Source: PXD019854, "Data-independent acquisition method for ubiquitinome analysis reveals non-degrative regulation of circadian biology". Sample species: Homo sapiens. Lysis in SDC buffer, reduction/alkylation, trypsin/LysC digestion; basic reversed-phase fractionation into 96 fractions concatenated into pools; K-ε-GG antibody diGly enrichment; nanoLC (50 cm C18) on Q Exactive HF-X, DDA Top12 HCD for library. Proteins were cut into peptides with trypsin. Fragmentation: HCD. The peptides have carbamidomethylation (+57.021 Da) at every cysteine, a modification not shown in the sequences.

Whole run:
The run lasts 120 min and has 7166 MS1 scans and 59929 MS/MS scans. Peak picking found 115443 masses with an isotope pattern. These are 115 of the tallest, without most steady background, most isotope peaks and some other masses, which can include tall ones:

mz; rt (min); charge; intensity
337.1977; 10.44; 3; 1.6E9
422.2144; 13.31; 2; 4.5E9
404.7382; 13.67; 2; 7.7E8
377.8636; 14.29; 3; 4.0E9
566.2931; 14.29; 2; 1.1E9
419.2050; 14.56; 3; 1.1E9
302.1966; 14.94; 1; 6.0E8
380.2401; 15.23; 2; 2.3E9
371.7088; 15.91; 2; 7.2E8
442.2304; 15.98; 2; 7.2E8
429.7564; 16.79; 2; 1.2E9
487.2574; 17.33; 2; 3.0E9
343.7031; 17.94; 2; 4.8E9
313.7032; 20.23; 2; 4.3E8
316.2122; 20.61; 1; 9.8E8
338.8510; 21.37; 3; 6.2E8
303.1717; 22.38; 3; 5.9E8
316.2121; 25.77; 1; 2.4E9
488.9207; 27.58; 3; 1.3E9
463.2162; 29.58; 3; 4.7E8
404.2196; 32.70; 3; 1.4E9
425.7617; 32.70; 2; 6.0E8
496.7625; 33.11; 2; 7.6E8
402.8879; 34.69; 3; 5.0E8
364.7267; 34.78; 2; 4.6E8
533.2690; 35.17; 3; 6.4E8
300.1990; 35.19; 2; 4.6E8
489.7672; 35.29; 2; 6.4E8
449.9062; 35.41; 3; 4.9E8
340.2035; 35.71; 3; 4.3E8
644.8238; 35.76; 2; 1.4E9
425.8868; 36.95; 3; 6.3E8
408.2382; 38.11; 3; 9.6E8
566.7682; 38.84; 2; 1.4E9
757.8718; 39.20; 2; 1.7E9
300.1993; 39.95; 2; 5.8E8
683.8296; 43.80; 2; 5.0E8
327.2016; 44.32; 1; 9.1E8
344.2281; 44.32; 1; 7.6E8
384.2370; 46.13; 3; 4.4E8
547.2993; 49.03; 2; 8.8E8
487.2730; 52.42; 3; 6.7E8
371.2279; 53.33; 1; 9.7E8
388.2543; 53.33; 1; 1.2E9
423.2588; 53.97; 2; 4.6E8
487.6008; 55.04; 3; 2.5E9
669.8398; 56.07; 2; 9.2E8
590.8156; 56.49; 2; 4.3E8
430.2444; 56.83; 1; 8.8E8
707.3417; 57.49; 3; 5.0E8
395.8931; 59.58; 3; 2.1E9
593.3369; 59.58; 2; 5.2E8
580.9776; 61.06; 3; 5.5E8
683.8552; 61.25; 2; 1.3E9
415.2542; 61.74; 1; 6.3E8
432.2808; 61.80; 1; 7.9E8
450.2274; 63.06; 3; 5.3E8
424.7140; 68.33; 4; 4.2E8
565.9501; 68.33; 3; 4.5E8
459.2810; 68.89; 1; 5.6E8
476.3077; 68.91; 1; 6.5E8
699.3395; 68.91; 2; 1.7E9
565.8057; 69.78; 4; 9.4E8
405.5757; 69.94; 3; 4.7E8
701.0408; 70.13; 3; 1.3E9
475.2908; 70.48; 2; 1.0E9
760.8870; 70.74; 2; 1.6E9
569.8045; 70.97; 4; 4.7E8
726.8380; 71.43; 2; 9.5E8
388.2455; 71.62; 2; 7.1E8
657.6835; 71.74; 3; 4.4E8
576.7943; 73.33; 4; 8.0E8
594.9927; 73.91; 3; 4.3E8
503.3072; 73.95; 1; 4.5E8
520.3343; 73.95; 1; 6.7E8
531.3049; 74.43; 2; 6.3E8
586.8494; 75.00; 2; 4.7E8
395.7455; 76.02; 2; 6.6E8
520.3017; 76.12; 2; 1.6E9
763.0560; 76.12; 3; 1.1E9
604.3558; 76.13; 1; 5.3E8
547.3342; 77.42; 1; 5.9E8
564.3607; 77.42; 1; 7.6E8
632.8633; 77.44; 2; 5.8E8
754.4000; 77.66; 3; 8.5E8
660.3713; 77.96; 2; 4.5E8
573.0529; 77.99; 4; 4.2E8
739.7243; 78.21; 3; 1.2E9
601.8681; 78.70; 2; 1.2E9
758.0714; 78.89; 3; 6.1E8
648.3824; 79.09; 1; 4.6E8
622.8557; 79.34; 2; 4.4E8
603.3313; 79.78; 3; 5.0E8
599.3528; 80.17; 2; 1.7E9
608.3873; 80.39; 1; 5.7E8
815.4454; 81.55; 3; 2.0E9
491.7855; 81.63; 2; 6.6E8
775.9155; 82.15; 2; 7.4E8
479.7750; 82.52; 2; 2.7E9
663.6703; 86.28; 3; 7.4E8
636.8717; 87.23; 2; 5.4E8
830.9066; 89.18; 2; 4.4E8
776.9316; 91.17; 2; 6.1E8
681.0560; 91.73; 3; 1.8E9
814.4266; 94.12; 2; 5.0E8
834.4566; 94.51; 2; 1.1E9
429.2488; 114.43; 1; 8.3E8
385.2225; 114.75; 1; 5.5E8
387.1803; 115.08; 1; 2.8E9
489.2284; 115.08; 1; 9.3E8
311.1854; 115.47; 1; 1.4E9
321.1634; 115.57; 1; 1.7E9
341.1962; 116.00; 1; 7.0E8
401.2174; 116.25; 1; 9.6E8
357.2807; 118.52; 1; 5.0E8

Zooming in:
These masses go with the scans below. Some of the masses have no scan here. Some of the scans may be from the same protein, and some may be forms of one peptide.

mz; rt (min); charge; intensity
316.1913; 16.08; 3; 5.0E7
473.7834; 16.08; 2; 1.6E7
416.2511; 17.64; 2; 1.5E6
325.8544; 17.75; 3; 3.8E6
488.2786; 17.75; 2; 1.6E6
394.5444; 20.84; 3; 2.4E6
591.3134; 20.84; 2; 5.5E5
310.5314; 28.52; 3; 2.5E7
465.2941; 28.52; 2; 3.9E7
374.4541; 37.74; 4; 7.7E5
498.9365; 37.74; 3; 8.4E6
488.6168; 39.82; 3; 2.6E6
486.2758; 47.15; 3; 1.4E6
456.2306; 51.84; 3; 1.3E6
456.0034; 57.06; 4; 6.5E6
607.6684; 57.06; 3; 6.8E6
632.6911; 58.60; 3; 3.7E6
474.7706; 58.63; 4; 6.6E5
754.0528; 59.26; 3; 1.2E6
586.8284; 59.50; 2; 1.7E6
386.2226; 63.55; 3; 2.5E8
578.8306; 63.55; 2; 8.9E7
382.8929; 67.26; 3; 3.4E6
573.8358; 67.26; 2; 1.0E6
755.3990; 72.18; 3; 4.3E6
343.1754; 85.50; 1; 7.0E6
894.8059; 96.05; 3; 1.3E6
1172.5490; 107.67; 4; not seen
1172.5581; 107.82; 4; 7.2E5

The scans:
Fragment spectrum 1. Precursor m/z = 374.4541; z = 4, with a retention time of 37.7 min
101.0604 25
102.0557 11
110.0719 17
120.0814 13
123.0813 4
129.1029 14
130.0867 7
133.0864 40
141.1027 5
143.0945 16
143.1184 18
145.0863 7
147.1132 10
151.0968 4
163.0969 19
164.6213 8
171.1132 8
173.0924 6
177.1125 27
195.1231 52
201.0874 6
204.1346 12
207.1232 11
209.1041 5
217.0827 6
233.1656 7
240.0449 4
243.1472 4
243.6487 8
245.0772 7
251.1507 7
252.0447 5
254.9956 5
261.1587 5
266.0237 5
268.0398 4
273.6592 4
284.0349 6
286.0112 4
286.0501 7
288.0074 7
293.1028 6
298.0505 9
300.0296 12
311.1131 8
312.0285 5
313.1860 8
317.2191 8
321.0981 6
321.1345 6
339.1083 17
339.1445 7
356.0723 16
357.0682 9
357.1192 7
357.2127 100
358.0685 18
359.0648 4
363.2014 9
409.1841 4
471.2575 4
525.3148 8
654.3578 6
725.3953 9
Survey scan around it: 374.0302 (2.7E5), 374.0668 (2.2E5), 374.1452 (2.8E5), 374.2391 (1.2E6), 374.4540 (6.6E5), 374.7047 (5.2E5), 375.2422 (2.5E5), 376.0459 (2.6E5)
Sequence: K(+114.04)LDEAVAEAHLGK (high)
Protein: Adenosylhomocysteinase (AHCY, P23526)
Fragment annotation: imm. E 102.0557 | imm. H 110.0719 | y1-H2O 129.1029 | y1-NH3 130.0867 | y1 147.1132 | y2 204.1346 | y3 317.2191 | y7²⁺ 363.2014 | b3 471.2575 | y5 525.3148 | y6 654.3578 | y7 725.3953

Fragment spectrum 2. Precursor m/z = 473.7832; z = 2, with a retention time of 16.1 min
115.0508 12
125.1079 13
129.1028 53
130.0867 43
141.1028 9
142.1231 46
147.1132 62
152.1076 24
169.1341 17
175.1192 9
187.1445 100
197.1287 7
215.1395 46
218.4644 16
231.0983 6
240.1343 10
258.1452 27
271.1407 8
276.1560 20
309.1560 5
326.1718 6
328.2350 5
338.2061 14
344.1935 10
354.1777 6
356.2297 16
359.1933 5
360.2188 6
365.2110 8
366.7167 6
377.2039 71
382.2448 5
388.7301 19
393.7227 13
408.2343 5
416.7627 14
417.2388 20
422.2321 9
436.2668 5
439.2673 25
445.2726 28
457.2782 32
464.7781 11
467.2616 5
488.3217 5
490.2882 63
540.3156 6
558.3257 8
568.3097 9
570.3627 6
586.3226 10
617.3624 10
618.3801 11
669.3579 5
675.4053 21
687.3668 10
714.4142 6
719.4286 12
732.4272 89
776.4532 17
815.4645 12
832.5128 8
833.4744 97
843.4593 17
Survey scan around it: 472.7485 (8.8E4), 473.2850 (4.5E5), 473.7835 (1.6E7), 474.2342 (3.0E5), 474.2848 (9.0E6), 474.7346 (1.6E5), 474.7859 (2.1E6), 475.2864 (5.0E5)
Sequence: LTK(+114.04)LTEK (very high)
Protein: Adenosylhomocysteinase (AHCY, P23526)
Fragment annotation: y1-H2O 129.1028 | y1-NH3 130.0867 | y1 147.1132 | a2 187.1445 | b2-H2O 197.1287 | b2 215.1395 | internal-TE 231.0983 | y2-H2O 258.1452 | y2 276.1560 | internal-K(+114.04)L-CO 328.2350 | internal-TK(+114.04) 344.1935 | internal-K(+114.04)L 356.2297 | y3-H2O 359.1933 | y5²⁺ 366.7167 | y3 377.2039 | y6-H2O²⁺ 408.2343 | y6²⁺ 417.2388 | b3-H2O 439.2673 | b3 457.2782 | p-H2O²⁺ 464.7781 | y4 490.2882 | internal-TK(+114.04)LT 558.3257 | b4 570.3627 | internal-K(+114.04)LTE 586.3226 | y5-H2O 714.4142 | y5 732.4272 | y6-H2O 815.4645 | y6 833.4744

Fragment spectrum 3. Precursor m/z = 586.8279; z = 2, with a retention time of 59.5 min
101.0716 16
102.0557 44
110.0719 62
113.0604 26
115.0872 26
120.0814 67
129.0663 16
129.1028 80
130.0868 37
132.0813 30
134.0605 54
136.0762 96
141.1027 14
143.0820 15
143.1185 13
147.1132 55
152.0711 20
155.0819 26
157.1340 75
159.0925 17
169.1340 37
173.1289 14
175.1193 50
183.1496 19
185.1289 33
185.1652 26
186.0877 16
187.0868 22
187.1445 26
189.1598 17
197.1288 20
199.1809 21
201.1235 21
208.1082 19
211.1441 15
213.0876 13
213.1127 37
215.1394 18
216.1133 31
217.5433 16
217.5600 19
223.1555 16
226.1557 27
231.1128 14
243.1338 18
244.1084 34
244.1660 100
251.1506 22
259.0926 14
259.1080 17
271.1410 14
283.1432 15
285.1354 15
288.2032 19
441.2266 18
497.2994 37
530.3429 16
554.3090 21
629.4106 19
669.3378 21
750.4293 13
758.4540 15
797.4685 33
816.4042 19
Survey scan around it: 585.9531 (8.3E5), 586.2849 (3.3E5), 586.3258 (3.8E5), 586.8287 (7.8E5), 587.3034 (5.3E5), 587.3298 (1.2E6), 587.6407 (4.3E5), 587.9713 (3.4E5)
Sequence: no peptide assigned

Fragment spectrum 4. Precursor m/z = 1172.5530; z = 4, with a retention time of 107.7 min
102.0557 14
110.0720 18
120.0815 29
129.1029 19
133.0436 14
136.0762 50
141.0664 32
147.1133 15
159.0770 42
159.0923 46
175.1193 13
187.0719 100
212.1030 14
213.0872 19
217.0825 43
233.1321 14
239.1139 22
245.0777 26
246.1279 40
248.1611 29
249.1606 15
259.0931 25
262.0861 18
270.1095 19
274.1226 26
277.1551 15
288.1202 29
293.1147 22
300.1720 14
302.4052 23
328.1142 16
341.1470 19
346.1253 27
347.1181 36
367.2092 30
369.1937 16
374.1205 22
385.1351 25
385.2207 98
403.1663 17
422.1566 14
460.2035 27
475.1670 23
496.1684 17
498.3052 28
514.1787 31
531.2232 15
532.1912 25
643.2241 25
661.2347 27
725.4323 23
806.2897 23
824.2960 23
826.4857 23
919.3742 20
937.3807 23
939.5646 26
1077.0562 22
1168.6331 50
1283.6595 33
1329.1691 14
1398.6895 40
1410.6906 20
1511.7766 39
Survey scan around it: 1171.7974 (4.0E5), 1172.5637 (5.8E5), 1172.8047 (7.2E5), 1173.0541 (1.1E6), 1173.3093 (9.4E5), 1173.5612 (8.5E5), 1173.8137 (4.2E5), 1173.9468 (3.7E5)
Sequence: GETDEEYLWCIEQTLYFK(+114.04)DGPLNM(+15.99)ILDDGGDLTNLIHTK (very high)
Protein: Adenosylhomocysteinase (AHCY, P23526)
Fragment annotation: imm. E 102.0557 | imm. H 110.0720 | imm. F 120.0815 | y1-H2O 129.1029 | imm. C(cam) 133.0436 | imm. Y 136.0762 | y1 147.1133 | a2 159.0770 | imm. W 159.0923 | b2 187.0719 | internal-TD 217.0825 | internal-HT 239.1139 | internal-DE 245.0777 | internal-CI-CO 246.1279 | y2 248.1611 | internal-YL-CO 249.1606 | internal-EE 259.0931 | internal-NM(+15.99) 262.0861 | b3-H2O 270.1095 | internal-CI 274.1226 | internal-YL 277.1551 | b3 288.1202 | internal-EY 293.1147 | internal-LW 300.1720 | internal-ETD-H2O 328.1142 | internal-ETD 346.1253 | internal-WC 347.1181 | y3-H2O 367.2092 | internal-DEE 374.1205 | b4-H2O 385.1351 | y3 385.2207 | internal-CIE 403.1663 | internal-EEY 422.1566 | internal-LWC 460.2035 | internal-ETDE 475.1670 | y4 498.3052 | b5-H2O 514.1787 | internal-CIEQ 531.2232 | b5 532.1912 | b6-H2O 643.2241 | b6 661.2347 | y6 725.4323 | b7-H2O 806.2897 | b7 824.2960 | y7 826.4857 | b8-H2O 919.3742 | b8 937.3807 | y8 939.5646 | y20²⁺ 1077.0562 | y11 1168.6331 | y12 1283.6595 | y23²⁺ 1329.1691 | y13 1398.6895 | y24²⁺ 1410.6906 | y14 1511.7766

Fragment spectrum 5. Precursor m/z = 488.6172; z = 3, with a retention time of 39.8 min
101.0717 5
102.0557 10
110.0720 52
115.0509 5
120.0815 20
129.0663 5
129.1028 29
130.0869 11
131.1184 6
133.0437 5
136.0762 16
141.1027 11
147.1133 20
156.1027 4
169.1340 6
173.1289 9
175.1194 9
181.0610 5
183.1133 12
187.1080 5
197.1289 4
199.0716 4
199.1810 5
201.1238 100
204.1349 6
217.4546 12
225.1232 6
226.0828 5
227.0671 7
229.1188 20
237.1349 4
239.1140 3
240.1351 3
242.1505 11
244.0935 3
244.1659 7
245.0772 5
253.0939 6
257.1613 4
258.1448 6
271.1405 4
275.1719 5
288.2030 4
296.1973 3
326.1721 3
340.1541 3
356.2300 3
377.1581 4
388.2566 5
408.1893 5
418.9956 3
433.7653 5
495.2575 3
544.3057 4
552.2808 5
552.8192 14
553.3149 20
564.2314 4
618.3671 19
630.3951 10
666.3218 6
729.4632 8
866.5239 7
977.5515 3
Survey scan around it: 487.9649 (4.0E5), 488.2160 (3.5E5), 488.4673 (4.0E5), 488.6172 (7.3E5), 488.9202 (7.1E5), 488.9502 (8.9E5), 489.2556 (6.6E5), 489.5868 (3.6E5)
Sequence: DLIQQHVK(+114.04)LQK (very high)
Protein: E3 ubiquitin-protein ligase TTC3 (TTC3, P53804)
Fragment annotation: imm. Q 101.0717 | imm. H 110.0720 | y1-H2O 129.1028 | y1-NH3 130.0869 | y1 147.1133 | a2 201.1238 | b2 229.1188 | internal-HV 237.1349 | internal-IQ 242.1505 | y2-H2O 257.1613 | y2-NH3 258.1448 | y2 275.1719 | internal-K(+114.04)L 356.2300 | y3 388.2566 | y6²⁺ 433.7653 | y8-NH3²⁺ 553.3149 | y9²⁺ 618.3671 | y4 630.3951 | y5 729.4632 | y6 866.5239 | y7-NH3 977.5515

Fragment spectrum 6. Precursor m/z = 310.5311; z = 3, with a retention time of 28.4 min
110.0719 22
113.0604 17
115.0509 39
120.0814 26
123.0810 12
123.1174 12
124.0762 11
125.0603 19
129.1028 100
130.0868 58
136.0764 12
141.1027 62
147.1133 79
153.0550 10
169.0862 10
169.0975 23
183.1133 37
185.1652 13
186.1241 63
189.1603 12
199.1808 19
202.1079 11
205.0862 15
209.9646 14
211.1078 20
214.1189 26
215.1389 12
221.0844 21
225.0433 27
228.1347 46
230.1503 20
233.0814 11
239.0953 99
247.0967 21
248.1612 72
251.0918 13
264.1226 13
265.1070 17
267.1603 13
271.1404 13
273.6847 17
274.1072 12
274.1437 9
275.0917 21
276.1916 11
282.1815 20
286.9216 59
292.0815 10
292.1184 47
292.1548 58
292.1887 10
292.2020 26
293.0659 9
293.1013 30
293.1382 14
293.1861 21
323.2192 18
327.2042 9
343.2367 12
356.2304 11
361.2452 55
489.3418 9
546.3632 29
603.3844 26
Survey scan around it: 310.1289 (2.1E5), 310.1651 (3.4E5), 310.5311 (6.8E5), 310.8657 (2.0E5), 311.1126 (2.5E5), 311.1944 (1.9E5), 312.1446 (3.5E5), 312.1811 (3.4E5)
Sequence: LNVK(+114.04)LTK (very high)
Protein: Adenosylhomocysteinase (AHCY, P23526)
Fragment annotation: y1-H2O 129.1028 | y1-NH3 130.0868 | y1 147.1133 | b2-NH3 211.1078 | b2 228.1347 | y2-H2O 230.1503 | y2 248.1612 | b3 327.2042 | y3-H2O 343.2367 | y3 361.2452 | y4 603.3844

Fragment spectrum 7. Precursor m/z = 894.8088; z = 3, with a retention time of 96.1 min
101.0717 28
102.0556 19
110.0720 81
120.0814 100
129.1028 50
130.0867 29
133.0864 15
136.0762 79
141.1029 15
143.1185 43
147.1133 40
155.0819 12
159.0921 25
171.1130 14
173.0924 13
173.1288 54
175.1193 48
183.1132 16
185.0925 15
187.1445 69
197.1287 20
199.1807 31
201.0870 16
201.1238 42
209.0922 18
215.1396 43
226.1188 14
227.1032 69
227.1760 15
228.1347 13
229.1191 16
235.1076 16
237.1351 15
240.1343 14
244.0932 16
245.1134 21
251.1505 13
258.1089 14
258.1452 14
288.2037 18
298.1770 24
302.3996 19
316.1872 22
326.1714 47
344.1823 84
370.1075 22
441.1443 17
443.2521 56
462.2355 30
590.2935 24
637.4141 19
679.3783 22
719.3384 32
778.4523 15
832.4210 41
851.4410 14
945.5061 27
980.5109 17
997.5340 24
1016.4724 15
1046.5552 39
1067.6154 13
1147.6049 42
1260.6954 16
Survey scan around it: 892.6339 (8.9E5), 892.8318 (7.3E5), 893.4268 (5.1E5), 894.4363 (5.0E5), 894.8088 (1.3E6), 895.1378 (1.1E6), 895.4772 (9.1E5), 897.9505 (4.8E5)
Sequence: (+42.01)-TTVVVHVDSK(+114.04)AELTTLLEQWEK (very high)
Protein: DDB1- and CUL4-associated factor 1 (DCAF1, Q9Y4B6)
Fragment annotation: imm. Q 101.0717 | imm. E 102.0556 | imm. H 110.0720 | y1-H2O 129.1028 | y1-NH3 130.0867 | y1 147.1133 | imm. W 159.0921 | internal-AE-CO 173.0924 | internal-TV-CO 173.1288 | internal-TV-H2O 183.1132 | internal-LT-CO 187.1445 | internal-LT-H2O 197.1287 | internal-LL-CO 199.1807 | internal-AE 201.0870 | internal-TV 201.1238 | internal-LT 215.1396 | b2-H2O 227.1032 | internal-LL 227.1760 | internal-VH 237.1351 | b2 245.1134 | internal-EQ 258.1089 | y2-H2O 258.1452 | a3 316.1872 | b3-H2O 326.1714 | b3 344.1823 | b4 443.2521 | y3 462.2355 | y4 590.2935 | b6 679.3783 | y5 719.3384 | b7 778.4523 | y6 832.4210 | y7 945.5061 | b9 980.5109 | y8 1046.5552 | y9 1147.6049 | y10 1260.6954

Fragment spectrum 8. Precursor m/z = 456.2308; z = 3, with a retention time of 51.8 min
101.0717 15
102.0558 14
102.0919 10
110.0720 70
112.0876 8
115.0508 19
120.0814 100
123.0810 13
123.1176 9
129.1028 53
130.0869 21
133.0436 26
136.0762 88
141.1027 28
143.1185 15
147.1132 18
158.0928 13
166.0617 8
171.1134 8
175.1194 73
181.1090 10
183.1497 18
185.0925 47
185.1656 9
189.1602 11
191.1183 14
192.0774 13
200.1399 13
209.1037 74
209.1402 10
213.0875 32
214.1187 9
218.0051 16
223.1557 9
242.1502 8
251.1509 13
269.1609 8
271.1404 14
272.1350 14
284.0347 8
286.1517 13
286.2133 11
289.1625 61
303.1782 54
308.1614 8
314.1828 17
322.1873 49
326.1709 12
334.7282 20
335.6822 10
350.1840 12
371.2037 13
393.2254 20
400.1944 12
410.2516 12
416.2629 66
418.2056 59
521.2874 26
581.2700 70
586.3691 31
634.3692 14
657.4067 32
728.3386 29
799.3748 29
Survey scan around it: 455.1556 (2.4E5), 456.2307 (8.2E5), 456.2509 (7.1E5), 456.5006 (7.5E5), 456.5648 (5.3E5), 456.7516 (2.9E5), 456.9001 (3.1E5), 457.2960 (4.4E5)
Sequence: DPIK(+114.04)AFYENR (very high)
Protein: E3 ubiquitin-protein ligase TTC3 (TTC3, P53804)
Fragment annotation: imm. E 102.0558 | imm. R-NH3 112.0876 | imm. F 120.0814 | imm. Y 136.0762 | y1-NH3 158.0928 | y1 175.1194 | a2 185.0925 | b2 213.0875 | y2-NH3 272.1350 | y2 289.1625 | b3-H2O 308.1614 | b3 326.1709 | y6²⁺ 400.1944 | y3 418.2056 | y4 581.2700 | y5 728.3386 | y6 799.3748

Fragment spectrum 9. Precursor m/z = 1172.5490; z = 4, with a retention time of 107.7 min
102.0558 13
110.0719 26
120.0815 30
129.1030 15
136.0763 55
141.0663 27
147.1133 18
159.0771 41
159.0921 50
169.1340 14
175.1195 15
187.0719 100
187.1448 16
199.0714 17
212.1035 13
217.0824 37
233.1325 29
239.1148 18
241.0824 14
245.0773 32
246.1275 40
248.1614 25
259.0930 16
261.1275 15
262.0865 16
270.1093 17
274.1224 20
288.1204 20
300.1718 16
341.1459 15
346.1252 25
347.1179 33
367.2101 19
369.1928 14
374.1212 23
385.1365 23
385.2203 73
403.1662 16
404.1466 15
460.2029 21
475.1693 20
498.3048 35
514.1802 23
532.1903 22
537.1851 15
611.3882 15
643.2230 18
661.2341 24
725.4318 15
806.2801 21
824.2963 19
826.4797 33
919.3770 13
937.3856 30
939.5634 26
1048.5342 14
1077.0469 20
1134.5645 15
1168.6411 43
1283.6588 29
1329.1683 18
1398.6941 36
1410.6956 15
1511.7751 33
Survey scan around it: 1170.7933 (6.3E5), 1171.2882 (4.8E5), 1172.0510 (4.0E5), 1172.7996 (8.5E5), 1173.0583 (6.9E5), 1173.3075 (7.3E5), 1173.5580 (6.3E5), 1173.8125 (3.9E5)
Same precursor as scan 4 and at about the same time. Shared peaks include that scan's y8, y11, y12, y13, y14, y20²⁺, y23²⁺ and y24²⁺.
Sequence: GETDEEYLWCIEQTLYFK(+114.04)DGPLNM(+15.99)ILDDGGDLTNLIHTK (very high)
Protein: Adenosylhomocysteinase (AHCY, P23526)
Fragment annotation: imm. E 102.0558 | imm. H 110.0719 | imm. F 120.0815 | y1-H2O 129.1030 | imm. Y 136.0763 | y1 147.1133 | a2 159.0771 | imm. W 159.0921 | b2 187.0719 | internal-TD-H2O 199.0714 | internal-TD 217.0824 | internal-M(+15.99)I-CO 233.1325 | internal-HT 239.1148 | internal-EE-H2O 241.0824 | internal-DE 245.0773 | internal-CI-CO 246.1275 | y2 248.1614 | internal-EE 259.0930 | internal-M(+15.99)I 261.1275 | internal-NM(+15.99) 262.0865 | b3-H2O 270.1093 | internal-CI 274.1224 | b3 288.1204 | internal-LW 300.1718 | internal-ETD 346.1252 | internal-WC 347.1179 | y3-H2O 367.2101 | internal-DEE 374.1212 | b4-H2O 385.1365 | y3 385.2203 | internal-CIE 403.1662 | internal-LWC 460.2029 | internal-ETDE 475.1693 | y4 498.3048 | b5-H2O 514.1802 | b5 532.1903 | internal-DEEY 537.1851 | y5 611.3882 | b6-H2O 643.2230 | b6 661.2341 | y6 725.4318 | b7-H2O 806.2801 | b7 824.2963 | y7 826.4797 | b8-H2O 919.3770 | b8 937.3856 | y8 939.5634 | y19²⁺ 1048.5342 | y20²⁺ 1077.0469 | y21²⁺ 1134.5645 | y11 1168.6411 | y12 1283.6588 | y23²⁺ 1329.1683 | y13 1398.6941 | y24²⁺ 1410.6956 | y14 1511.7751

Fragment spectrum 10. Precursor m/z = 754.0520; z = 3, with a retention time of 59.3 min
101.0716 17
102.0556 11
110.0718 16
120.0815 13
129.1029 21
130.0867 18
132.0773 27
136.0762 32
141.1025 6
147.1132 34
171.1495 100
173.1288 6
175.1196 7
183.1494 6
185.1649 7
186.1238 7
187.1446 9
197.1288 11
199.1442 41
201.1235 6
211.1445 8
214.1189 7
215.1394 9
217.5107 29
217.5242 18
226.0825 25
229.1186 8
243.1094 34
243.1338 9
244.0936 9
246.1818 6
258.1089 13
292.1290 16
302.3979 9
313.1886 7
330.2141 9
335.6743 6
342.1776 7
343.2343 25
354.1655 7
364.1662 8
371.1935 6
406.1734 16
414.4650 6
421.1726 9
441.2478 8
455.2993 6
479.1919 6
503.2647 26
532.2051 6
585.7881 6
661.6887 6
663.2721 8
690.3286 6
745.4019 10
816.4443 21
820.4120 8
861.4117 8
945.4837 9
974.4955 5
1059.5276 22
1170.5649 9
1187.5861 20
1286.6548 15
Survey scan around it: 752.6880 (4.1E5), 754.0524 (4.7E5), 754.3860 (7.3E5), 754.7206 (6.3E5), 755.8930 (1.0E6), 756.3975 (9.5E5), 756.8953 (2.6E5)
Sequence: VVNQYQELVQNEAK(+114.04)CPVK (very high)
Protein: Transcription factor SPT20 homolog (SUPT20H, Q8NEM7)
Fragment annotation: imm. Q 101.0716 | imm. E 102.0556 | y1-H2O 129.1029 | y1-NH3 130.0867 | imm. Y 136.0762 | y1 147.1132 | a2 171.1495 | internal-VN-CO 186.1238 | internal-PV 197.1288 | b2 199.1442 | internal-VN 214.1189 | internal-EL-CO 215.1394 | internal-NE-H2O 226.0825 | internal-NQ 243.1094 | internal-EL 243.1338 | internal-NE 244.0936 | y2 246.1818 | internal-QE 258.1089 | internal-QY 292.1290 | b3 313.1886 | internal-VNQ 342.1776 | y3 343.2343 | internal-QEL 371.1935 | internal-NQY 406.1734 | internal-YQE 421.1726 | b4 441.2478 | y4 503.2647 | y9-NH3²⁺ 585.7881 | y5 745.4019 | y6 816.4443 | y13-NH3²⁺ 820.4120 | b7 861.4117 | y7 945.4837 | b8 974.4955 | y8 1059.5276 | y9-NH3 1170.5649 | y9 1187.5861 | y10 1286.6548

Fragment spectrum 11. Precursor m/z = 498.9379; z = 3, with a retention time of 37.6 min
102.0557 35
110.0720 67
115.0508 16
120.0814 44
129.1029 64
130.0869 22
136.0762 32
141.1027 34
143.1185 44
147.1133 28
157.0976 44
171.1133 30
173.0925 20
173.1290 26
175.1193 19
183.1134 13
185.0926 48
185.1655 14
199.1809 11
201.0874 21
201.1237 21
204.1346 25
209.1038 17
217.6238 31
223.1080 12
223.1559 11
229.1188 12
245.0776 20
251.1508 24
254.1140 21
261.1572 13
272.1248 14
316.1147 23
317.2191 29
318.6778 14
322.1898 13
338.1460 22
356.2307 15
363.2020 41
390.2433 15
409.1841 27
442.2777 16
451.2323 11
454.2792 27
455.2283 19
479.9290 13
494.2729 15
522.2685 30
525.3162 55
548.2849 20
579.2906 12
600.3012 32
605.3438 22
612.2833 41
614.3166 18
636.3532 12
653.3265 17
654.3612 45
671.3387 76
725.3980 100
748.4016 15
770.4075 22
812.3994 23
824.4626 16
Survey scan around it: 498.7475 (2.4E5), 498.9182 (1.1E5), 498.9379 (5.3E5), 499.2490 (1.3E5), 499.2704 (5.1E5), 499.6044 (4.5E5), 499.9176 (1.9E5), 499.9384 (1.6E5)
The same neutral mass as scan 1, at another charge and at about the same time. The peaks in common include scan 1's y1, y2, y3, y5, y6, y7 and y7²⁺.
Sequence: K(+114.04)LDEAVAEAHLGK (very high)
Protein: Adenosylhomocysteinase (AHCY, P23526)
Fragment annotation: imm. E 102.0557 | imm. H 110.0720 | y1-H2O 129.1029 | y1-NH3 130.0869 | y1 147.1133 | y2 204.1346 | internal-AEA-H2O 254.1140 | internal-AEA 272.1248 | internal-DEA 316.1147 | y3 317.2191 | y6-H2O²⁺ 318.6778 | internal-AHL 322.1898 | internal-EAH 338.1460 | b2 356.2307 | y7²⁺ 363.2020 | internal-AEAH 409.1841 | internal-EAHL 451.2323 | y4 454.2792 | y5 525.3162 | b4 600.3012 | y6-H2O 636.3532 | b5-H2O 653.3265 | y6 654.3612 | b5 671.3387 | y7 725.3980 | b6 770.4075 | y8 824.4626

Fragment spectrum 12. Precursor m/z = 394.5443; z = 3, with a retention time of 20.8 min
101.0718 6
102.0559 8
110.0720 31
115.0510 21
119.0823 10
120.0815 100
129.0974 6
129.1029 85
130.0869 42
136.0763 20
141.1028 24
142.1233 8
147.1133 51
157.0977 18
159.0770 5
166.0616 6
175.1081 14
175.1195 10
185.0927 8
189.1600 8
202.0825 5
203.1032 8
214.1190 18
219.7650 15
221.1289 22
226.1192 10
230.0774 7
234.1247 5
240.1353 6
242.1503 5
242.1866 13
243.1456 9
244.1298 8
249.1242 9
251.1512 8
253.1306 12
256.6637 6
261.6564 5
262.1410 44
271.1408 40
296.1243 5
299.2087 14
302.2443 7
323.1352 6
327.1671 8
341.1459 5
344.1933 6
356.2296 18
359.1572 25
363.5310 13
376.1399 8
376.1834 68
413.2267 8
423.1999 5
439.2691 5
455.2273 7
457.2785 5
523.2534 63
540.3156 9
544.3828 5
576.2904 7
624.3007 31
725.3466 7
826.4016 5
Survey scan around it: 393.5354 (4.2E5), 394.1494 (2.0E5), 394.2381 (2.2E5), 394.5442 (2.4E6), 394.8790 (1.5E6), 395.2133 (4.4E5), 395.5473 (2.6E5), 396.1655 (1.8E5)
Sequence: LK(+114.04)TTTFNDK (very high)
Protein: E3 ubiquitin-protein ligase TTC3 (TTC3, P53804)
Fragment annotation: imm. F 120.0815 | y1-H2O 129.1029 | y1-NH3 130.0869 | y1 147.1133 | internal-TT-CO 175.1081 | internal-TT-H2O 185.0927 | internal-ND-CO 202.0825 | internal-TT 203.1032 | internal-TF-CO 221.1289 | internal-ND 230.0774 | y2-H2O 244.1298 | internal-TF 249.1242 | y2 262.1410 | internal-K(+114.04)T 344.1933 | b2 356.2296 | y3-NH3 359.1572 | y3 376.1834 | b3-H2O 439.2691 | b3 457.2785 | y4 523.2534 | b4-H2O 540.3156 | y5 624.3007 | y6 725.3466 | y7 826.4016

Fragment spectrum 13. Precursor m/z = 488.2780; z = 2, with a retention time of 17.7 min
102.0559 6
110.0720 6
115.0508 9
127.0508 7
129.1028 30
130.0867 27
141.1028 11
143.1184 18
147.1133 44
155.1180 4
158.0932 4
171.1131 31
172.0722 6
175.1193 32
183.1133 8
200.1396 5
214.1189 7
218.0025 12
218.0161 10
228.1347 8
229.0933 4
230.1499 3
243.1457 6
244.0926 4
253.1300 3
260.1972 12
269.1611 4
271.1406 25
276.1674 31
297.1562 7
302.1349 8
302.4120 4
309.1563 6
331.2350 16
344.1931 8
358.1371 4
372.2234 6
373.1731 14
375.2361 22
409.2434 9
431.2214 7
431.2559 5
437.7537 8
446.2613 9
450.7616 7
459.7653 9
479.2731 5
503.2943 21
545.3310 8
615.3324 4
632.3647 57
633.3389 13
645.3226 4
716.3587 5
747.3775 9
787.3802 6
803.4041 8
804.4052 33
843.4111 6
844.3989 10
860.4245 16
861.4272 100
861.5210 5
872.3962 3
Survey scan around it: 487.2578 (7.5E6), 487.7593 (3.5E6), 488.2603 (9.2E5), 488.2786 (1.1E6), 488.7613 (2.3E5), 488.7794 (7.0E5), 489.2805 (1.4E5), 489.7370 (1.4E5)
Sequence: TK(+114.04)SVDALK (very high)
Protein: Pre-mRNA-processing factor 6 (PRPF6, O94906)
Fragment annotation: y1-H2O 129.1028 | y1-NH3 130.0867 | y1 147.1133 | y2 260.1972 | internal-SVD 302.1349 | y3 331.2350 | b2 344.1931 | internal-SVDA 373.1731 | b3 431.2214 | y7²⁺ 437.7537 | y4 446.2613 | p-H2O²⁺ 479.2731 | y5 545.3310 | y6-NH3 615.3324 | y6 632.3647 | b5 645.3226 | b6 716.3587

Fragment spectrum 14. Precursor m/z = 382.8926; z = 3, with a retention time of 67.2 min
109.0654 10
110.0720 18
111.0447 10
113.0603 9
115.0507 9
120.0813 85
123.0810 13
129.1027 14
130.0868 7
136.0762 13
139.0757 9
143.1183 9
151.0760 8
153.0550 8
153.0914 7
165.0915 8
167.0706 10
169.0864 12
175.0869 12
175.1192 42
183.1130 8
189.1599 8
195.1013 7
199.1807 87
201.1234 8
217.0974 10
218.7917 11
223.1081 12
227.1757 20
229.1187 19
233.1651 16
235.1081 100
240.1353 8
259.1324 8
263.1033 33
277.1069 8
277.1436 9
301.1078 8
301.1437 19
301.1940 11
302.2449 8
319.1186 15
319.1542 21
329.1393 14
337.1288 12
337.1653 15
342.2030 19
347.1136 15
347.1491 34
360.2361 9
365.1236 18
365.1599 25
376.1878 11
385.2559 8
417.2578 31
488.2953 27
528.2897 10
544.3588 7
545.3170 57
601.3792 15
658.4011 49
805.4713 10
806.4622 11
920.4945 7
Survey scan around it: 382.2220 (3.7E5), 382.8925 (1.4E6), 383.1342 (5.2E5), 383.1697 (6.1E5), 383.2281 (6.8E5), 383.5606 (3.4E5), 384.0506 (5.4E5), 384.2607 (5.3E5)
Sequence: LLDFLQK(+114.04)R (very high)
Protein: Transcription factor SPT20 homolog (SUPT20H, Q8NEM7)
Fragment annotation: imm. F 120.0813 | y1 175.1192 | a2 199.1807 | b2 227.1757 | b3 342.2030 | internal-LDF 376.1878 | y2 417.2578 | y3-NH3 528.2897 | y3 545.3170 | y4 658.4011 | y5 805.4713 | y6 920.4945

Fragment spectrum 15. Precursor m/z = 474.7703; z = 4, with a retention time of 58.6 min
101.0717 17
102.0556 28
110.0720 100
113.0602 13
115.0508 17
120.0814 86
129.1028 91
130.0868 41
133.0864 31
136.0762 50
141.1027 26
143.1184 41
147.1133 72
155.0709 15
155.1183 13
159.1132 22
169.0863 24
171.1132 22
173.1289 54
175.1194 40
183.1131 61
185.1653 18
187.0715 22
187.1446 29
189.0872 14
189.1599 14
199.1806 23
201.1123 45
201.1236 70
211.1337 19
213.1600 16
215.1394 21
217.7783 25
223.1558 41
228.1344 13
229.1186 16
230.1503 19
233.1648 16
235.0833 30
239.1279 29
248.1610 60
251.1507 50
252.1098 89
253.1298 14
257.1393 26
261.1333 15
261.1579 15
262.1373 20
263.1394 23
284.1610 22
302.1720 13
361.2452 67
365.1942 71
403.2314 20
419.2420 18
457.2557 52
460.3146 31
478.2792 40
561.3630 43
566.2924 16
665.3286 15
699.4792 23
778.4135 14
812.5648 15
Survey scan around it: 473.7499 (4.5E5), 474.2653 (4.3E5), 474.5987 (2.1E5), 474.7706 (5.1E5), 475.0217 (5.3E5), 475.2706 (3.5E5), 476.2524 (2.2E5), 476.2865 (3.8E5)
Sequence: NHLISK(+114.04)GLGETATVLTK (very high)
Protein: DDB1- and CUL4-associated factor 1 (DCAF1, Q9Y4B6)
Fragment annotation: imm. E 102.0556 | imm. H 110.0720 | y1-H2O 129.1028 | y1-NH3 130.0868 | y1 147.1133 | internal-GLG 228.1344 | y2-H2O 230.1503 | b2-NH3 235.0833 | y2 248.1610 | b2 252.1098 | y3 361.2452 | b3 365.1942 | y4 460.3146 | b4 478.2792 | y5 561.3630

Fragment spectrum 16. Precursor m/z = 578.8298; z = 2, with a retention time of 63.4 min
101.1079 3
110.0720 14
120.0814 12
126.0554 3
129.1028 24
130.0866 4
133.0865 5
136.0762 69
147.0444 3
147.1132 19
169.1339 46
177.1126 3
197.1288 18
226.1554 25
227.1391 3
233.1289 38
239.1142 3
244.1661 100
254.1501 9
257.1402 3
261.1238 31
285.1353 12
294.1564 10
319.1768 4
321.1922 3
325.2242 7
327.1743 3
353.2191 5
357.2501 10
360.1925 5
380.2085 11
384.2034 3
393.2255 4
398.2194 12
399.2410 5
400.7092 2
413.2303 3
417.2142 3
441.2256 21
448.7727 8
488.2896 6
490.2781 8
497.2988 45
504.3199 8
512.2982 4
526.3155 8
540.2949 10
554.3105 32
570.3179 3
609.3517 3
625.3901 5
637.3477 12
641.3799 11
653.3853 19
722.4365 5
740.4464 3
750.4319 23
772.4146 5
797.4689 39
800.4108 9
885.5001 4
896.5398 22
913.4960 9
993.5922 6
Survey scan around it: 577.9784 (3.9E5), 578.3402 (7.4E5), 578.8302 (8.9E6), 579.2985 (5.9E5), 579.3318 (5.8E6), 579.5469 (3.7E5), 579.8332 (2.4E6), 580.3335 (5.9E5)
Sequence: YPVGVHFLPK (very high)
Protein: Adenosylhomocysteinase (AHCY, P23526)
Fragment annotation: imm. K 101.1079 | imm. H 110.0720 | imm. F 120.0814 | y1-H2O 129.1028 | y1-NH3 130.0866 | imm. Y 136.0762 | y1 147.1132 | internal-PV-CO 169.1339 | internal-PV 197.1288 | y2-H2O 226.1554 | y2-NH3 227.1391 | a2 233.1289 | y2 244.1661 | internal-PVG 254.1501 | internal-HF-CO 257.1402 | b2 261.1238 | internal-HF 285.1353 | internal-GVH 294.1564 | y5²⁺ 321.1922 | b6²⁺ 327.1743 | internal-PVGV 353.2191 | y3 357.2501 | b3 360.1925 | internal-VHF 384.2034 | internal-VGVH 393.2255 | internal-HFL 398.2194 | y7²⁺ 399.2410 | b7²⁺ 400.7092 | b4 417.2142 | internal-GVHF 441.2256 | y8²⁺ 448.7727 | internal-PVGVH 490.2781 | y9²⁺ 497.2988 | y4 504.3199 | p-NH3²⁺ 570.3179 | internal-PVGVHF 637.3477 | y5 641.3799 | y6 740.4464 | a7 772.4146 | y7 797.4689 | b7 800.4108 | a8 885.5001 | y8 896.5398 | b8 913.4960 | y9 993.5922

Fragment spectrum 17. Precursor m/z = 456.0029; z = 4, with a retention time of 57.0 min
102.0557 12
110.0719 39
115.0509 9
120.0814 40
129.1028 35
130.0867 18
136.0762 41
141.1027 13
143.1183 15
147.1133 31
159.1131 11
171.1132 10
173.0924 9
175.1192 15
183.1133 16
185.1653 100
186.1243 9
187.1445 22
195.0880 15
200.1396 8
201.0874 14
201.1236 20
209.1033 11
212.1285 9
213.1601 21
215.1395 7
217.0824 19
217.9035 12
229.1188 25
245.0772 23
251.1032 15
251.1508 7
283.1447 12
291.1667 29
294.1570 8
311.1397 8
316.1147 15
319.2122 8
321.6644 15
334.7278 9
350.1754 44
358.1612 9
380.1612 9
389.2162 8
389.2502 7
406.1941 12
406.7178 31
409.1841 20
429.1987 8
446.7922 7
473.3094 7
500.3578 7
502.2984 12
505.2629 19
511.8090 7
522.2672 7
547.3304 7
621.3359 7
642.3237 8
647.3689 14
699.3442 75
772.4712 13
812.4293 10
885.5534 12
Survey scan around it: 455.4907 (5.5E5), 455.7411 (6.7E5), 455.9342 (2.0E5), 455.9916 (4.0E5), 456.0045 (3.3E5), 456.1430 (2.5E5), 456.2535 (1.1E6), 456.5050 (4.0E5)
Sequence: LDEAVAEAHLGK(+114.04)LNVK (very high)
Protein: Adenosylhomocysteinase (AHCY, P23526)
Fragment annotation: imm. E 102.0557 | imm. H 110.0719 | y1-H2O 129.1028 | y1-NH3 130.0867 | y1 147.1133 | a2 201.1236 | b2 229.1188 | b3 358.1612 | b4 429.1987 | y4 473.3094 | y8²⁺ 511.8090 | y9²⁺ 547.3304 | y11²⁺ 647.3689 | y6 772.4712 | y7 885.5534

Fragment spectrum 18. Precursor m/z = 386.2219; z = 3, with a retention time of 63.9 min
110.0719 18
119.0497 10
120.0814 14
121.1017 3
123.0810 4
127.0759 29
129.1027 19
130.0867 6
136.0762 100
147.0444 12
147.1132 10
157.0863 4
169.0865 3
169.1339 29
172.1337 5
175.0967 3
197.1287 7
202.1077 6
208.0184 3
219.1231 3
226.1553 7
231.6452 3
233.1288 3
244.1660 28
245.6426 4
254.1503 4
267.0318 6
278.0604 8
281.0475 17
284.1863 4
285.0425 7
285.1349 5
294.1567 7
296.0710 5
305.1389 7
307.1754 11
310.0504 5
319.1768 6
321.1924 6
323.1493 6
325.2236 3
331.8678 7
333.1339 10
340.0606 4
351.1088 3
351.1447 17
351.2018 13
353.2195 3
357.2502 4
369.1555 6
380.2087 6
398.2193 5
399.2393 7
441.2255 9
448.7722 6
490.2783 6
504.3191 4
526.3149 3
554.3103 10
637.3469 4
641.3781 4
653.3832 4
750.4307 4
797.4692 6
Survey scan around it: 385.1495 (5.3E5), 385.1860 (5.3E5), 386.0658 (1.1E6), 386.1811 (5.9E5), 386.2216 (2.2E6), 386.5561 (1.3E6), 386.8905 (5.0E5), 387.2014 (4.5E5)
Same neutral mass as scan 16, at another charge and at about the same time. Shared peaks include that scan's y2, y3, y4, y5, y5²⁺, y7, y7²⁺ and y8²⁺.
Sequence: YPVGVHFLPK (very high)
Protein: Adenosylhomocysteinase (AHCY, P23526)
Fragment annotation: imm. H 110.0719 | imm. F 120.0814 | y1-H2O 129.1027 | y1-NH3 130.0867 | imm. Y 136.0762 | y1 147.1132 | y2-H2O 226.1553 | a2 233.1288 | y2 244.1660 | internal-PVG 254.1503 | internal-GVH 294.1567 | y5²⁺ 321.1924 | y9³⁺ 331.8678 | internal-PVGV 353.2195 | y3 357.2502 | internal-HFL 398.2193 | y7²⁺ 399.2393 | internal-GVHF 441.2255 | y8²⁺ 448.7722 | internal-PVGVH 490.2783 | y4 504.3191 | internal-PVGVHF 637.3469 | y5 641.3781 | y7 797.4692

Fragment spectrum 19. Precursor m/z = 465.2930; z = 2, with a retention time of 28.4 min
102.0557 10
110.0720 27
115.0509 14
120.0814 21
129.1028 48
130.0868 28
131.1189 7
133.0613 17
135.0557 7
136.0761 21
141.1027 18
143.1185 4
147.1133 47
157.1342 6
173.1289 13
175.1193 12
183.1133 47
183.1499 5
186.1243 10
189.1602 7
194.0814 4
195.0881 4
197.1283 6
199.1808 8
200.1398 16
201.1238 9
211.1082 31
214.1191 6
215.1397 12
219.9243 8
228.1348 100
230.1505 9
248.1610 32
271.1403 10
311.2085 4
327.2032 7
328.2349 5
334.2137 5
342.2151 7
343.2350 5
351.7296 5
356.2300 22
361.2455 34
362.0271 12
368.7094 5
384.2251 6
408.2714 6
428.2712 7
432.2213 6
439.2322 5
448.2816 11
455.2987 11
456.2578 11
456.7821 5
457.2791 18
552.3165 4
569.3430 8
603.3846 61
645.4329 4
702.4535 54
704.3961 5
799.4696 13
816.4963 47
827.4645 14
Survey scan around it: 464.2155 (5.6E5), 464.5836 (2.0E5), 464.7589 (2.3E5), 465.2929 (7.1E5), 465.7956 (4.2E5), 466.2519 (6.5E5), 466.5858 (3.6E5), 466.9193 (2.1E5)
The same neutral mass as scan 6, in a different charge state and at about the same time. The peaks in common include scan 6's b2, b3, y1, y2, y3 and y4.
Sequence: LNVK(+114.04)LTK (very high)
Protein: Adenosylhomocysteinase (AHCY, P23526)
Fragment annotation: y1-H2O 129.1028 | y1-NH3 130.0868 | y1 147.1133 | internal-NV-CO 186.1243 | internal-LT-H2O 197.1283 | a2 200.1398 | b2-NH3 211.1082 | internal-NV 214.1191 | internal-LT 215.1397 | b2 228.1348 | y2-H2O 230.1505 | y2 248.1610 | b3 327.2032 | internal-K(+114.04)L-CO 328.2349 | internal-VK(+114.04) 342.2151 | y3-H2O 343.2350 | y5²⁺ 351.7296 | internal-K(+114.04)L 356.2300 | y3 361.2455 | internal-VK(+114.04)L 455.2987 | internal-NVK(+114.04) 456.2578 | p-NH3²⁺ 456.7821 | internal-K(+114.04)LT 457.2791 | b4-NH3 552.3165 | b4 569.3430 | y4 603.3846 | y5 702.4535 | y6-NH3 799.4696 | y6 816.4963

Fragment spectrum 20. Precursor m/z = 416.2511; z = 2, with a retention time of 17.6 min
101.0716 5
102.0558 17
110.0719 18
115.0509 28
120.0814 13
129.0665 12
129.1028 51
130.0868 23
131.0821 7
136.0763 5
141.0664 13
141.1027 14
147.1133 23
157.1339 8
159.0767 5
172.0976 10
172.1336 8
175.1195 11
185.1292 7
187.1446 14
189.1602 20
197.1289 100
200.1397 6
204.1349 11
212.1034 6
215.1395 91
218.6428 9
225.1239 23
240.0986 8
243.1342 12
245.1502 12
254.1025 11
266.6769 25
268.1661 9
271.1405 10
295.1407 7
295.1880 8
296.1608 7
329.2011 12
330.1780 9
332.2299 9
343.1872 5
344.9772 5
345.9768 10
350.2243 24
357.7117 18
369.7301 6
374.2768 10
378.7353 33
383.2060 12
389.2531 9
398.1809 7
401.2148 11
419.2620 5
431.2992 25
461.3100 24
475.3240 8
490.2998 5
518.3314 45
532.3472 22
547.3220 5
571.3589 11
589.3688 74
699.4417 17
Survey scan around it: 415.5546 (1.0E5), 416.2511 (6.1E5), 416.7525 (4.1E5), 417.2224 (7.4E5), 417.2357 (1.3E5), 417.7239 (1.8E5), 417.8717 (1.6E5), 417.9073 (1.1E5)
Sequence: none found

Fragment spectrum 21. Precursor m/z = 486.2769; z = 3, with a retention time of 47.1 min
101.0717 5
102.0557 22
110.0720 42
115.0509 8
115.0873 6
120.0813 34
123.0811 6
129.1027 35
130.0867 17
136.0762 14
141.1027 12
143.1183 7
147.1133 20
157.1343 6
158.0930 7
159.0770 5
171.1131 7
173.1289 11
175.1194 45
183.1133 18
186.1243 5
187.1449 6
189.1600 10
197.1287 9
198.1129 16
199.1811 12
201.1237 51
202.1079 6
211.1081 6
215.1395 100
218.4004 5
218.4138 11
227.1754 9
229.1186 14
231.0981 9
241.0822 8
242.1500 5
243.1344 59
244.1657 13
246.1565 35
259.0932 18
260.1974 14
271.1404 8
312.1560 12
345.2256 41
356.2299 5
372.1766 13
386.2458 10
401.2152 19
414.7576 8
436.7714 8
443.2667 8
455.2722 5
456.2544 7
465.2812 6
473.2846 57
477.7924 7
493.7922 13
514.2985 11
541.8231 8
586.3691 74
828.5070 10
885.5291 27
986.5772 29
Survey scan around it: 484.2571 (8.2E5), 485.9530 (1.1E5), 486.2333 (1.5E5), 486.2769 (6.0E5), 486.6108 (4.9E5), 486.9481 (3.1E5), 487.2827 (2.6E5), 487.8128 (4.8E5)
Sequence: LEEVTGK(+114.04)LQVAR (very high)
Protein: Pre-mRNA-processing factor 6 (PRPF6, O94906)
Fragment annotation: imm. Q 101.0717 | imm. E 102.0557 | internal-VA-CO 143.1183 | y1-NH3 158.0930 | internal-TG 159.0770 | internal-VA 171.1131 | internal-VT-CO 173.1289 | y1 175.1194 | internal-VT-H2O 183.1133 | internal-VT 201.1237 | internal-EV-H2O 211.1081 | a2 215.1395 | internal-EV 229.1186 | internal-EE-CO 231.0981 | internal-EE-H2O 241.0822 | internal-LQ 242.1500 | b2 243.1344 | y2 246.1565 | internal-EE 259.0932 | y3 345.2256 | internal-K(+114.04)L 356.2299 | b3 372.1766 | internal-TGK(+114.04) 401.2152 | y6²⁺ 414.7576 | y7²⁺ 443.2667 | y4-H2O 455.2722 | y4-NH3 456.2544 | y4 473.2846 | y8²⁺ 493.7922 | internal-TGK(+114.04)L 514.2985 | y5 586.3691 | y6 828.5070 | y7 885.5291 | y8 986.5772

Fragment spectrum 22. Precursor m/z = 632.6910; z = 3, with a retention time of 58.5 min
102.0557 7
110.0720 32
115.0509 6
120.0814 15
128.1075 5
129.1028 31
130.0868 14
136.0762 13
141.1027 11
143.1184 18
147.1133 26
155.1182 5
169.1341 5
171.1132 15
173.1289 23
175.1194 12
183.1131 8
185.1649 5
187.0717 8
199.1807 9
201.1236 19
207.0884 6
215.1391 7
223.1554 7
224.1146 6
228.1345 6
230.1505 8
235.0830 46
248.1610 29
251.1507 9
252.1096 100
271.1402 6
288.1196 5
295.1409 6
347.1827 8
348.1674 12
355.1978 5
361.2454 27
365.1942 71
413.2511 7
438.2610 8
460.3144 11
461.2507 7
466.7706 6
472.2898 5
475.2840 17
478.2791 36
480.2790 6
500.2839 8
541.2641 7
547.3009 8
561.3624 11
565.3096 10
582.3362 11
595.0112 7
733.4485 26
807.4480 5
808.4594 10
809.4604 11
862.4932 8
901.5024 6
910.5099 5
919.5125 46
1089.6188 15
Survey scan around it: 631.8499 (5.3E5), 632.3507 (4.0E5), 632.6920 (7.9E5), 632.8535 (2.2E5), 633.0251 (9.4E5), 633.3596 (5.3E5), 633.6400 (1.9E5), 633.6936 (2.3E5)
The same neutral mass as scan 15, in a different charge state and at about the same time. Recurring here: that scan's b2, b3, b4, y1, y2, y3, y4 and y5.
Sequence: NHLISK(+114.04)GLGETATVLTK (very high)
Protein: DDB1- and CUL4-associated factor 1 (DCAF1, Q9Y4B6)
Fragment annotation: imm. E 102.0557 | imm. H 110.0720 | y1-H2O 129.1028 | y1-NH3 130.0868 | internal-GL-CO 143.1184 | y1 147.1133 | internal-GL 171.1132 | internal-IS-CO 173.1289 | internal-IS-H2O 183.1131 | internal-GE 187.0717 | internal-IS 201.1236 | internal-LT 215.1391 | internal-HL-CO 223.1554 | a2 224.1146 | internal-GLG 228.1345 | y2-H2O 230.1505 | b2-NH3 235.0830 | y2 248.1610 | internal-HL 251.1507 | b2 252.1096 | internal-GET 288.1196 | b3-H2O 347.1827 | b3-NH3 348.1674 | y3 361.2454 | b3 365.1942 | internal-K(+114.04)GL 413.2511 | y4 460.3144 | b4-NH3 461.2507 | b4 478.2791 | b8-H2O²⁺ 480.2790 | internal-ISK(+114.04)G 500.2839 | b5-H2O 547.3009 | y5 561.3624 | b5 565.3096 | y7 733.4485 | b6 807.4480 | y8 862.4932 | y9-H2O 901.5024 | y9 919.5125 | y11 1089.6188

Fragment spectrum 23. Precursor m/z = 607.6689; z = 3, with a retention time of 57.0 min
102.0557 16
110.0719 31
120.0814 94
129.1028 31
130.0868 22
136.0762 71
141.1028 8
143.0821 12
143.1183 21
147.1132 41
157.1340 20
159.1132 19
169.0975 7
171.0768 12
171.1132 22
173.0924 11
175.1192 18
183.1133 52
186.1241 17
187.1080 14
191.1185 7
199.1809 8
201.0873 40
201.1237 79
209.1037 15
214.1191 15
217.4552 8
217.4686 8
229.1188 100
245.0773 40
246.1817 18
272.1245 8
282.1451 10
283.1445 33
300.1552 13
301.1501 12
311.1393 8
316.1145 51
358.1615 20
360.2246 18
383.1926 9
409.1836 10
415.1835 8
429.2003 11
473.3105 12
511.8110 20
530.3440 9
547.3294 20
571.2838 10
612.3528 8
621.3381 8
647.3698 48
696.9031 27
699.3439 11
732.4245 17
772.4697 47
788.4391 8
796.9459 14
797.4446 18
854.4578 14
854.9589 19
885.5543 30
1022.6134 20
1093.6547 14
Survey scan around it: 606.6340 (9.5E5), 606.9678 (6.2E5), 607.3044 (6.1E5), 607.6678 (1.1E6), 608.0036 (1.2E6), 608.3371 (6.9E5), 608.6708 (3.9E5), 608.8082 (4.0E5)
Same neutral mass as scan 17, in a different charge state and at about the same time. Shared peaks include scan 17's b4, y1, y4, y6, y7, y8²⁺, y9²⁺ and y11²⁺.
Sequence: LDEAVAEAHLGK(+114.04)LNVK (very high)
Protein: Adenosylhomocysteinase (AHCY, P23526)
Fragment annotation: imm. E 102.0557 | imm. H 110.0719 | y1-H2O 129.1028 | y1-NH3 130.0868 | internal-AV-CO 143.1183 | y1 147.1132 | internal-AV 171.1132 | internal-EA-CO 173.0924 | internal-NV-CO 186.1241 | internal-EA 201.0873 | a2 201.1237 | internal-AH 209.1037 | internal-NV 214.1191 | b2 229.1188 | internal-DE 245.0773 | y2 246.1817 | internal-AEA 272.1245 | internal-EAV-H2O 282.1451 | internal-EAV 300.1552 | internal-DEA 316.1145 | b3 358.1615 | y3 360.2246 | internal-AEAH 409.1836 | internal-DEAV 415.1835 | b4 429.2003 | y4 473.3105 | y8²⁺ 511.8110 | y9²⁺ 547.3294 | y11²⁺ 647.3698 | y12²⁺ 696.9031 | y13²⁺ 732.4245 | y6 772.4697 | y14²⁺ 796.9459 | y14²⁺ isotope 797.4446 | y15²⁺ 854.4578 | y15²⁺ isotope 854.9589 | y7 885.5543 | y8 1022.6134 | y9 1093.6547

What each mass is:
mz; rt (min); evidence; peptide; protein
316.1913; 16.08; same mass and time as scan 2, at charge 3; LTK(+114.04)LTEK; AHCY
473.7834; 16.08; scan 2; LTK(+114.04)LTEK; AHCY
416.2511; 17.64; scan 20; unassigned; -
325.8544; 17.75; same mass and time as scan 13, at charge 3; TK(+114.04)SVDALK; PRPF6
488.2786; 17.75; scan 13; TK(+114.04)SVDALK; PRPF6
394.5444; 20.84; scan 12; LK(+114.04)TTTFNDK; TTC3
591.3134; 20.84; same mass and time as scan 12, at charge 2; LK(+114.04)TTTFNDK; TTC3
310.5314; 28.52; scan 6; LNVK(+114.04)LTK; AHCY
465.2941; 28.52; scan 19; LNVK(+114.04)LTK; AHCY
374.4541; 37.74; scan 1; K(+114.04)LDEAVAEAHLGK; AHCY
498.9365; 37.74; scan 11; K(+114.04)LDEAVAEAHLGK; AHCY
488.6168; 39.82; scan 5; DLIQQHVK(+114.04)LQK; TTC3
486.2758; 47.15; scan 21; LEEVTGK(+114.04)LQVAR; PRPF6
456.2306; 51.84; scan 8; DPIK(+114.04)AFYENR; TTC3
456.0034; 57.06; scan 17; LDEAVAEAHLGK(+114.04)LNVK; AHCY
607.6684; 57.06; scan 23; LDEAVAEAHLGK(+114.04)LNVK; AHCY
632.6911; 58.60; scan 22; NHLISK(+114.04)GLGETATVLTK; DCAF1
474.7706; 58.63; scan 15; NHLISK(+114.04)GLGETATVLTK; DCAF1
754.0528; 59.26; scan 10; VVNQYQELVQNEAK(+114.04)CPVK; SUPT20H
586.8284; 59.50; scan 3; unassigned; -
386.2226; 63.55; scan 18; YPVGVHFLPK; AHCY
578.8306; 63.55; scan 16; YPVGVHFLPK; AHCY
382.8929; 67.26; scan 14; LLDFLQK(+114.04)R; SUPT20H
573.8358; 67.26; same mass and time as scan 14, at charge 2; LLDFLQK(+114.04)R; SUPT20H
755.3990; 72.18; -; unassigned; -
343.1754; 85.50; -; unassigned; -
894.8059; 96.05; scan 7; (+42.01)-TTVVVHVDSK(+114.04)AELTTLLEQWEK; DCAF1
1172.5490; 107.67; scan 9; GETDEEYLWCIEQTLYFK(+114.04)DGPLNM(+15.99)ILDDGGDLTNLIHTK; AHCY
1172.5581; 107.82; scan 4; GETDEEYLWCIEQTLYFK(+114.04)DGPLNM(+15.99)ILDDGGDLTNLIHTK; AHCY

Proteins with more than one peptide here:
- Scans 1, 2, 4, 6, 9, 11, 16, 17, 18, 19 and 23: 6 peptides of Adenosylhomocysteinase (AHCY, P23526). These scans cover residues 104-142 and 379-412 of its 432 residues.
- Scans 5, 8 and 12: 3 peptides of E3 ubiquitin-protein ligase TTC3 (TTC3, P53804). These scans cover residues 338-348, 361-370 and 695-703 of its 2025 residues.
- Scans 7, 15 and 22: 2 peptides of DDB1- and CUL4-associated factor 1 (DCAF1, Q9Y4B6). These scans cover residues 2-23 and 856-872 of its 1507 residues.
- Scans 10 and 14: 2 peptides of Transcription factor SPT20 homolog (SUPT20H, Q8NEM7). These scans cover residues 263-270 and 405-422 of its 779 residues.
- Scans 13 and 21: 2 peptides of Pre-mRNA-processing factor 6 (PRPF6, O94906). These scans cover residues 318-329 and 828-835 of its 941 residues.